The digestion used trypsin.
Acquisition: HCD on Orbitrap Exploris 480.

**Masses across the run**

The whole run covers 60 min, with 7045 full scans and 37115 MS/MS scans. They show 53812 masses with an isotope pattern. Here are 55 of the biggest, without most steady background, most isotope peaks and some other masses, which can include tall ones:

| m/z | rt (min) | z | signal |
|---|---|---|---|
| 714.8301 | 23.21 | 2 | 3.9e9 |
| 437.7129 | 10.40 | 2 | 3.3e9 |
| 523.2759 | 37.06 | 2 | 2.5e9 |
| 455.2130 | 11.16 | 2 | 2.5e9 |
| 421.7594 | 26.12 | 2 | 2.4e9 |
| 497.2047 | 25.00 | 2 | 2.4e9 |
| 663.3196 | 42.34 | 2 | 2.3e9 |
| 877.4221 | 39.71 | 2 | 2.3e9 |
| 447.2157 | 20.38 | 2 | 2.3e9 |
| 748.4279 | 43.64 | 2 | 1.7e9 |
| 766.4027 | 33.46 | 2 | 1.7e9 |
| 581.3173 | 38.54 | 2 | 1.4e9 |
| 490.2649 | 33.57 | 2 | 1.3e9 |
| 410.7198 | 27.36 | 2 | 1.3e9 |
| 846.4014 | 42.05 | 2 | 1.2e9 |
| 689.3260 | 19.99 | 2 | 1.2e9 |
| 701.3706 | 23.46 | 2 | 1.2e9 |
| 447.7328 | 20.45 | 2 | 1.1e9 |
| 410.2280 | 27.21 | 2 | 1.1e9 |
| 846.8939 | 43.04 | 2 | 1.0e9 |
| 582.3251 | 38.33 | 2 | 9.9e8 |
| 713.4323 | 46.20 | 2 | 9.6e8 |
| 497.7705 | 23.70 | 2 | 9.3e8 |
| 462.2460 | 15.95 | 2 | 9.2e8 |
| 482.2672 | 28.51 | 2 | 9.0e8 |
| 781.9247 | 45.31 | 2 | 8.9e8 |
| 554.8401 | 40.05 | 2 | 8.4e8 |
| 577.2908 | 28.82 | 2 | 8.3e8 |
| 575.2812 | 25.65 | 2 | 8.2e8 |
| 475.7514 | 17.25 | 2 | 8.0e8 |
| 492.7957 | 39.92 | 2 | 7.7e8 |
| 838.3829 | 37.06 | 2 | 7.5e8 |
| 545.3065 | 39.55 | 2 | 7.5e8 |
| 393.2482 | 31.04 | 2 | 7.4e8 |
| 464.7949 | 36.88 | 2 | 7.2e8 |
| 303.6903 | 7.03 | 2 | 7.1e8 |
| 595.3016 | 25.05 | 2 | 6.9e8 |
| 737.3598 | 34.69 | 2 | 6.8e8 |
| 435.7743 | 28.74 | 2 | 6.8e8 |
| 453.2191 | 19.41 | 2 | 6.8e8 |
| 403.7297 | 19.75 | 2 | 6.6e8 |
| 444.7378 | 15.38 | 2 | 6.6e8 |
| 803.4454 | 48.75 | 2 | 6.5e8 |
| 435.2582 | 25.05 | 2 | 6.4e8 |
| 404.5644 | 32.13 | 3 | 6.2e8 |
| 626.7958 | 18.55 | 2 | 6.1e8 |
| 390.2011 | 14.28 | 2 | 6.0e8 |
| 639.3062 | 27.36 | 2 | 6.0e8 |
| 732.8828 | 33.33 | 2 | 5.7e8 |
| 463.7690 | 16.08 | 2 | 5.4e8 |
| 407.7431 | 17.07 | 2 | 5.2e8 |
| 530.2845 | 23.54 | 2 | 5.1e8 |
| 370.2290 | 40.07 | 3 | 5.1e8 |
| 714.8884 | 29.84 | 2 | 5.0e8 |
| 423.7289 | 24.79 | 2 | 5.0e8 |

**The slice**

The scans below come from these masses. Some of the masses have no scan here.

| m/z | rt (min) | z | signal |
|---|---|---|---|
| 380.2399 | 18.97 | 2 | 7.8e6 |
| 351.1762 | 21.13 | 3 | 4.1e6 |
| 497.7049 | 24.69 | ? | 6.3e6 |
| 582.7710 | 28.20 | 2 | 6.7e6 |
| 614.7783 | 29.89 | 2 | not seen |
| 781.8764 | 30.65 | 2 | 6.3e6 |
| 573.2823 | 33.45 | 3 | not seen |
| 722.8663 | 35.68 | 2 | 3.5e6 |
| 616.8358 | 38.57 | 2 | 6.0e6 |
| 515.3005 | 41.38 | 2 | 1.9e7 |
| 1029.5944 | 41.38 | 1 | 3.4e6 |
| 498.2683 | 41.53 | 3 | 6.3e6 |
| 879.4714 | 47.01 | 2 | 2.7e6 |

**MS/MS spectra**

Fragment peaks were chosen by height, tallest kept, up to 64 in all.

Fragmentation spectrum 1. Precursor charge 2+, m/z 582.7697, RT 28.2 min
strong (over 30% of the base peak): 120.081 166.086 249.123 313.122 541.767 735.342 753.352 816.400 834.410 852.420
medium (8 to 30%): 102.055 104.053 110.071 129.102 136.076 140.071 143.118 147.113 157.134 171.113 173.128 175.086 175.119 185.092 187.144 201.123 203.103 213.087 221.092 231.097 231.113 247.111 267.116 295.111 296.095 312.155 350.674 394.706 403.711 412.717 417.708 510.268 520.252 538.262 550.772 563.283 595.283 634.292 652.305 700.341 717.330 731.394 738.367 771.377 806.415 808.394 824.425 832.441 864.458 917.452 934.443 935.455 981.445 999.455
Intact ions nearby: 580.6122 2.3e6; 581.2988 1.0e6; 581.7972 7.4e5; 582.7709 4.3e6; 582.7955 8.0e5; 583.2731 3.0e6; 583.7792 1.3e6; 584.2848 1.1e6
Assigned peaks: y1 = 166.086, y2 = 313.122, y9 = 934.443, b2 = 231.097, b5 = 538.262, b6 = 595.283, b7 = 652.305, b8 = 753.352, b9 = 852.420, b10 = 999.455, y2-CH4SO = 249.123, y2-H2O = 295.111, y6-CH4SO = 563.283, y7-CH4SO = 700.341, y8-CH4SO = 771.377, b2-H2O = 213.087, b3-H2O = 312.155, b5-H2O = 520.252, b7-H2O = 634.292, b8-H2O = 735.342, b9-H2O = 834.410, b9-H2O^2 = 417.708, b10-CH4SO = 935.455, b10-H2O = 981.445, a1 = 102.055, a2 = 203.103, a5 = 510.268, a9 = 824.425, precursor-CH4SO^2 = 550.772, int(VA-CO) = 143.118, int(VA) = 171.113, int(TV-CO) = 173.128, int(TV) = 201.123, int(VM(+15.99)) = 247.111, immonium M = 104.053, immonium H = 110.071, immonium F = 120.081
Best candidate: ETVAHGGTVM(+15.99)F (0.99)

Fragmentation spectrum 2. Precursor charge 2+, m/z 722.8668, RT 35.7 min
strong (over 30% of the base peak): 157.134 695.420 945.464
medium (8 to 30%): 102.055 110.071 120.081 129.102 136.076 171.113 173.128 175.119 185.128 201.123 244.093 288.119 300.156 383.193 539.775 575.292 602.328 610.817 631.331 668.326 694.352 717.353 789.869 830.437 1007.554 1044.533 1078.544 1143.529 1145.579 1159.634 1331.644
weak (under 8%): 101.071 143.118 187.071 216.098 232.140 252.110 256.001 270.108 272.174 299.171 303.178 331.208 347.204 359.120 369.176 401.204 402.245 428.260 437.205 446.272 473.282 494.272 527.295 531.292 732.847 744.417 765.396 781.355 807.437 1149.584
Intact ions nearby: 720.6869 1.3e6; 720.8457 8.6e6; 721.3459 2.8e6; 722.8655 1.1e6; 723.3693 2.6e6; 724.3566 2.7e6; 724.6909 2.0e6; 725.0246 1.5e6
Assigned peaks: y1 = 175.119, y2 = 303.178, y3 = 402.245, y4 = 473.282, y5 = 602.328, y6 = 717.353, y7 = 830.437, y8 = 945.464, y9 = 1044.533, y10 = 1145.579, y12 = 1331.644, b2 = 171.113, b3 = 300.156, b4 = 401.204, b4-H2O = 383.193, a2 = 143.118, int(GET-H2O) = 270.108, int(GET) = 288.119, int(AVQ) = 299.171, immonium Q = 101.071, immonium E = 102.055
Best candidate: IGETVDLDEAVQR (0.99)

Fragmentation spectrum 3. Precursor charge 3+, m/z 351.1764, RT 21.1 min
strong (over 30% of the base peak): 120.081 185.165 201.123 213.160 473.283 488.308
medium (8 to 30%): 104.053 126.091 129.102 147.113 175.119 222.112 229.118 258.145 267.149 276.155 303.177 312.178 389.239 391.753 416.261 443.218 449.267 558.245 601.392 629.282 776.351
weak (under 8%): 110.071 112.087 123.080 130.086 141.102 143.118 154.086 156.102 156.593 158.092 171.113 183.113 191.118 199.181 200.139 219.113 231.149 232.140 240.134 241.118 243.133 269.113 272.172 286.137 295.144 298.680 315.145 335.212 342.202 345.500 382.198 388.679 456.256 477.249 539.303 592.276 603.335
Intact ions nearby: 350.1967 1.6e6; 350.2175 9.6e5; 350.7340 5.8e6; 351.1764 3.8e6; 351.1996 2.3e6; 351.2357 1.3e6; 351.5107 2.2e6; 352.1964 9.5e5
Assigned peaks: y1 = 175.119, y2 = 312.178, y2^2 = 156.593, y3 = 443.218, y3^2 = 222.112, y4 = 558.245, y5 = 629.282, y5^2 = 315.145, y6 = 776.351, y6^2 = 388.679, y1-NH3 = 158.092, b4-NH3 = 477.249, b5-NH3 = 592.276, precursor-NH3^3 = 345.500, immonium M = 104.053, immonium H = 110.071, immonium R-NH3 = 112.087, immonium F = 120.081
Best candidate: KFFADMHR (0.99)

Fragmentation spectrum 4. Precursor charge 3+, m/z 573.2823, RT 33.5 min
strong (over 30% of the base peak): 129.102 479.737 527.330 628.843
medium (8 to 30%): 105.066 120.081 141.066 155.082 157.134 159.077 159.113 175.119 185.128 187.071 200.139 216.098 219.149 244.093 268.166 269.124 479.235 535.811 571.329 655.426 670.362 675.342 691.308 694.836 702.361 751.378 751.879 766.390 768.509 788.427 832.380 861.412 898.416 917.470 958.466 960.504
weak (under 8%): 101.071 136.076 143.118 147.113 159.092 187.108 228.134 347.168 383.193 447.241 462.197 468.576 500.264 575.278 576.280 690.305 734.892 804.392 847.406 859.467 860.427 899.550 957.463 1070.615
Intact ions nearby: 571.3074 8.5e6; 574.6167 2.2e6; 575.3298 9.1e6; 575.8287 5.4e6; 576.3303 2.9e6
Assigned peaks: y1 = 175.119, y5 = 527.330, y6 = 655.426, y7 = 768.509, y8 = 899.550, y10 = 1070.615, y10^2 = 535.811, y11^2 = 571.329, y12^2 = 628.843, y13^2 = 702.361, y15^2 = 766.390, b2 = 187.071, b3 = 244.093, y13-CH4SO^2 = 670.362, a2 = 159.077, a3 = 216.098
Best candidate: ADGAM(+15.99)DAGNMLKPALAR (0.99)
Likely co-fragmented peptide: SVPGLDIDGDR/2 at m/z 572.29, with b2 = 187.108, y3 = 347.168, y4 = 462.197, y5 = 575.278, y6 = 690.305, y9 = 957.463

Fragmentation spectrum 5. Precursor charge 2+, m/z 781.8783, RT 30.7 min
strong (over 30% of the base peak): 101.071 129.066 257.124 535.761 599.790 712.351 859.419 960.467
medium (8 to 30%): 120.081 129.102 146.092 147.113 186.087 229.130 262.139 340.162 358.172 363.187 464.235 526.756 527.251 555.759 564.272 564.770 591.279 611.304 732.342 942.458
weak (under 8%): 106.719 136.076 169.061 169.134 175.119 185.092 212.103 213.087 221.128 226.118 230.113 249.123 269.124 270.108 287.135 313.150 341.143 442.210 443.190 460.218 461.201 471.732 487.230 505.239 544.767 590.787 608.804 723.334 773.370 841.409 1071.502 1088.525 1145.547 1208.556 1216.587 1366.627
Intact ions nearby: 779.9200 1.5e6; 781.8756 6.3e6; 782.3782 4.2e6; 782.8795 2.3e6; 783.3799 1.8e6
Assigned peaks: y1 = 175.119, y10 = 1208.556, y12 = 1366.627, y13^2 = 732.342, y2-NH3 = 287.135, y13-H2O^2 = 723.334, a2 = 169.134, precursor-NH3^2 = 773.370, immonium Q = 101.071, immonium F = 120.081
Best candidate: VPGTGEEFNQSLER (0.45)

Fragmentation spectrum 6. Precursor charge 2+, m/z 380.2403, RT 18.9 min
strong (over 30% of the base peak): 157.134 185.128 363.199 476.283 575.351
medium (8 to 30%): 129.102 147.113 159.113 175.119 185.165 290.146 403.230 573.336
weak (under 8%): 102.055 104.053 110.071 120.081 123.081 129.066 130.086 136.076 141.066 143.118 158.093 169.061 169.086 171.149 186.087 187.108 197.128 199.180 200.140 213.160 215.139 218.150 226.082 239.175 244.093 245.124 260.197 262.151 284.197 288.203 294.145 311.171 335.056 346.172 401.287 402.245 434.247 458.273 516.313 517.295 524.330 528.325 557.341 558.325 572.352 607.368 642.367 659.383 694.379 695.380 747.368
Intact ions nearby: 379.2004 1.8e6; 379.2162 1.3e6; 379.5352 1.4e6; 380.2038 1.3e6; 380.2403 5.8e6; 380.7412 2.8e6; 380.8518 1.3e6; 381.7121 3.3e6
Assigned peaks: y1 = 175.119, y2 = 262.151, y3 = 363.199, y4 = 476.283, y5 = 575.351, b2 = 185.128, b3 = 284.197, y1-NH3 = 158.093, y2-NH3 = 245.124, y3-NH3 = 346.172, y4-H2O = 458.273, y5-H2O = 557.341, y5-NH3 = 558.325, a2 = 157.134, int(IV-CO) = 185.165, int(IT-H2O) = 197.128, int(IV) = 213.160, int(IT) = 215.139
Best candidate: AIVITSR (0.95)

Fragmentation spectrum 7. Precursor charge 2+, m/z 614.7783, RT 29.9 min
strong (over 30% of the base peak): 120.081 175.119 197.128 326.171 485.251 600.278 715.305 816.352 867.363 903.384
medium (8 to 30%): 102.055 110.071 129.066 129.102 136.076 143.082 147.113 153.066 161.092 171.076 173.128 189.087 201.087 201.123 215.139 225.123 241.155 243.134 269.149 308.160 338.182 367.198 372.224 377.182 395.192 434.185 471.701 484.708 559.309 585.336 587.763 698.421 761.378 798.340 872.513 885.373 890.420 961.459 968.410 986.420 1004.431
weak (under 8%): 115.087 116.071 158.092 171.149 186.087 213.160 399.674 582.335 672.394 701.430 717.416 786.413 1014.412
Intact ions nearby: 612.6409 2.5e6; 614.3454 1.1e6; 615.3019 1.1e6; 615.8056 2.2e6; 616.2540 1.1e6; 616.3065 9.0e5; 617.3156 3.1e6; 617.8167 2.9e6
Assigned peaks: nothing assigned
Best candidate: unidentified

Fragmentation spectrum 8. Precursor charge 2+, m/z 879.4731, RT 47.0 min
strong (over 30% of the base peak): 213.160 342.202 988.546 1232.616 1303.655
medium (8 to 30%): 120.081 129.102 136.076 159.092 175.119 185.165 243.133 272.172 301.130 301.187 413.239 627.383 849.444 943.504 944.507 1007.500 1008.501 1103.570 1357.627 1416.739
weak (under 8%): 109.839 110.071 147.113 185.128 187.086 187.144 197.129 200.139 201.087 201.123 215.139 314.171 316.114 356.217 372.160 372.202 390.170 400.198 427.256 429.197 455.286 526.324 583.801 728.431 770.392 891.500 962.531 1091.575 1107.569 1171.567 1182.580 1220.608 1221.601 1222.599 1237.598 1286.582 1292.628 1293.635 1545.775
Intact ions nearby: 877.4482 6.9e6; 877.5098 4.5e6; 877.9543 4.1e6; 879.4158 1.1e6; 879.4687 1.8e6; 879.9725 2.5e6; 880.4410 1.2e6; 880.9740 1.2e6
Assigned peaks: y1 = 175.119, y5 = 627.383, y6 = 728.431, y7 = 891.500, y8 = 988.546, y9 = 1103.570, y10 = 1232.616, y11 = 1303.655, y12 = 1416.739, y13 = 1545.775, b2 = 213.160, b3 = 342.202, b4 = 455.286, b5 = 526.324, b7 = 770.392, a2 = 185.165, int(LA) = 185.128, int(AE) = 201.087, int(LE-CO) = 215.139, int(LE) = 243.133, int(ELA) = 314.171, int(AED) = 316.114, int(LEL) = 356.217, int(LELA) = 427.256, int(LAED) = 429.197, immonium Y = 136.076
Best candidate: VLELAEDPYTPLLER (0.99)

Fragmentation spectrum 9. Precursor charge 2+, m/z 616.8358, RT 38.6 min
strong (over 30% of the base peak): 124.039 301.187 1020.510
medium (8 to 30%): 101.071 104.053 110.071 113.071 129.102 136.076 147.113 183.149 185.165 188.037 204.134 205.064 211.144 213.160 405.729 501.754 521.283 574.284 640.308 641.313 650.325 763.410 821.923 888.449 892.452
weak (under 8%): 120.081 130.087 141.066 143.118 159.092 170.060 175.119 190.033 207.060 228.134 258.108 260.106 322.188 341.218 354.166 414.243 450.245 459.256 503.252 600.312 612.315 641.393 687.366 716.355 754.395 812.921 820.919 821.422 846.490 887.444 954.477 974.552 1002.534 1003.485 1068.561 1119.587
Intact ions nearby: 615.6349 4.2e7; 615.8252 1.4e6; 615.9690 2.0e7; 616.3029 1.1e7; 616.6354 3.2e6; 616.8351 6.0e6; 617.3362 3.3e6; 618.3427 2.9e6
Assigned peaks: y1 = 175.119, y2 = 322.188, y3 = 450.245, y4 = 521.283, y5 = 650.325, y6 = 763.410, y7 = 892.452, y8 = 1020.510, y9 = 1119.587, b2 = 213.160, b3 = 341.218, y8-NH3 = 1003.485, y8-H2O^2 = 501.754, a2 = 185.165, immonium Q = 101.071, immonium F = 120.081
Best candidate: IVQELEAQFR (0.99)

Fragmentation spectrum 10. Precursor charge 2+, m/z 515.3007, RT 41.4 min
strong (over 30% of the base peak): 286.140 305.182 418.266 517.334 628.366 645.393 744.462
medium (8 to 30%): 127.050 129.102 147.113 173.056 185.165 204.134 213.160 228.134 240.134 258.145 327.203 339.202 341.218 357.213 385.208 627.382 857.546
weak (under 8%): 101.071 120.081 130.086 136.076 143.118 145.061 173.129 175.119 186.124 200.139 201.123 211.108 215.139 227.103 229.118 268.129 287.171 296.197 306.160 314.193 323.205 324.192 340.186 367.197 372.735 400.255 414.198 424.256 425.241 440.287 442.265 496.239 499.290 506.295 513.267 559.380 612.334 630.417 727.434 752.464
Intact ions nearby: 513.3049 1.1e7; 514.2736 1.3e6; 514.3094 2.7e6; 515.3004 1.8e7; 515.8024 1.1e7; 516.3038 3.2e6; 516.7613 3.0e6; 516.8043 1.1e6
Assigned peaks: y1 = 147.113, y2 = 204.134, y3 = 305.182, y4 = 418.266, y5 = 517.334, y6 = 645.393, y7 = 744.462, y7^2 = 372.735, y8 = 857.546, b2 = 173.056, b3 = 286.140, b4 = 385.208, b5 = 513.267, b6 = 612.334, y1-H2O = 129.102, y1-NH3 = 130.086, y2-H2O = 186.124, y3-H2O = 287.171, y4-H2O = 400.255, y6-H2O = 627.382, y6-NH3 = 628.366, y6-H2O^2 = 314.193, y7-NH3 = 727.434, b3-H2O = 268.129, b4-H2O = 367.197, b5-NH3 = 496.239, a2 = 145.061, a3 = 258.145, a4 = 357.213, precursor-H2O^2 = 506.295, int(LV-CO) = 185.165, int(VQ-CO) = 200.139, int(DL-CO) = 201.123, int(LV) = 213.160, int(IT) = 215.139, int(VQ) = 228.134, int(DL) = 229.118, int(VQV) = 327.203, int(LVQ) = 341.218, int(LVQV) = 440.287, int(QVIT) = 442.265, immonium Q = 101.071
Best candidate: GDLVQVITGK (0.99)

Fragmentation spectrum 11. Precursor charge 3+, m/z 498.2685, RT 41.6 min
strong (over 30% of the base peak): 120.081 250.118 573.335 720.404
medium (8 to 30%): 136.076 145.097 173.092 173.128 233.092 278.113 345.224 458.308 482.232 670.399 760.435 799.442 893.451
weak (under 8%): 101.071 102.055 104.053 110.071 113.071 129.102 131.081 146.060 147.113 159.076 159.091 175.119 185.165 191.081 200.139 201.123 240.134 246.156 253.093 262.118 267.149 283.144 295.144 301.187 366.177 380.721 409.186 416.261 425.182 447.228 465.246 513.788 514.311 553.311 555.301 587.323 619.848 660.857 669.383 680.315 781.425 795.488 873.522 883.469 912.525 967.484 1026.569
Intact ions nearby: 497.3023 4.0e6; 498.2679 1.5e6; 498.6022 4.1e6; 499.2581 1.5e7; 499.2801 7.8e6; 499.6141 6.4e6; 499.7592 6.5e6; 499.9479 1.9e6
Assigned peaks: y1 = 147.113, y3 = 301.187, y5 = 514.311, y7 = 670.399, y8 = 799.442, y9 = 912.525, y10 = 1026.569, y10^2 = 513.788, y11^2 = 587.323, y12^2 = 660.857, b2 = 173.092, y1-H2O = 129.102, y8-H2O = 781.425, a2 = 145.097, int(FFN) = 409.186, immonium E = 102.055, immonium F = 120.081
Best candidate: TAFFNLEGVGRPGK (0.99)
Likely co-fragmented peptide: NYFDLVAR/2 at m/z 499.26, with y1 = 175.119, y2 = 246.156, b2 = 278.113, y3 = 345.224, b3 = 425.182, y4 = 458.308, y5 = 573.335, y6 = 720.404, y7 = 883.469

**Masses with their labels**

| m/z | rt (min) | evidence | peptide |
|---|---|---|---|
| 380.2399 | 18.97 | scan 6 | AIVITSR |
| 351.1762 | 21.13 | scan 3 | KFFADMHR |
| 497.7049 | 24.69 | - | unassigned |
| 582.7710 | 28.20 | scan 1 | ETVAHGGTVM(+15.99)F |
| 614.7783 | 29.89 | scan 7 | unassigned |
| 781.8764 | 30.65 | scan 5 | VPGTGEEFNQSLER (only a guess) |
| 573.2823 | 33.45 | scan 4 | ADGAM(+15.99)DAGNMLKPALAR |
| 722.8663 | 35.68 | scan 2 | IGETVDLDEAVQR |
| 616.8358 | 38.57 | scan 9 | IVQELEAQFR |
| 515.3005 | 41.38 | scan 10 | GDLVQVITGK |
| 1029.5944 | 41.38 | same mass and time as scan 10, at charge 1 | GDLVQVITGK |
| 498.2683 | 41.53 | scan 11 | TAFFNLEGVGRPGK |
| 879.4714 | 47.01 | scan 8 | VLELAEDPYTPLLER |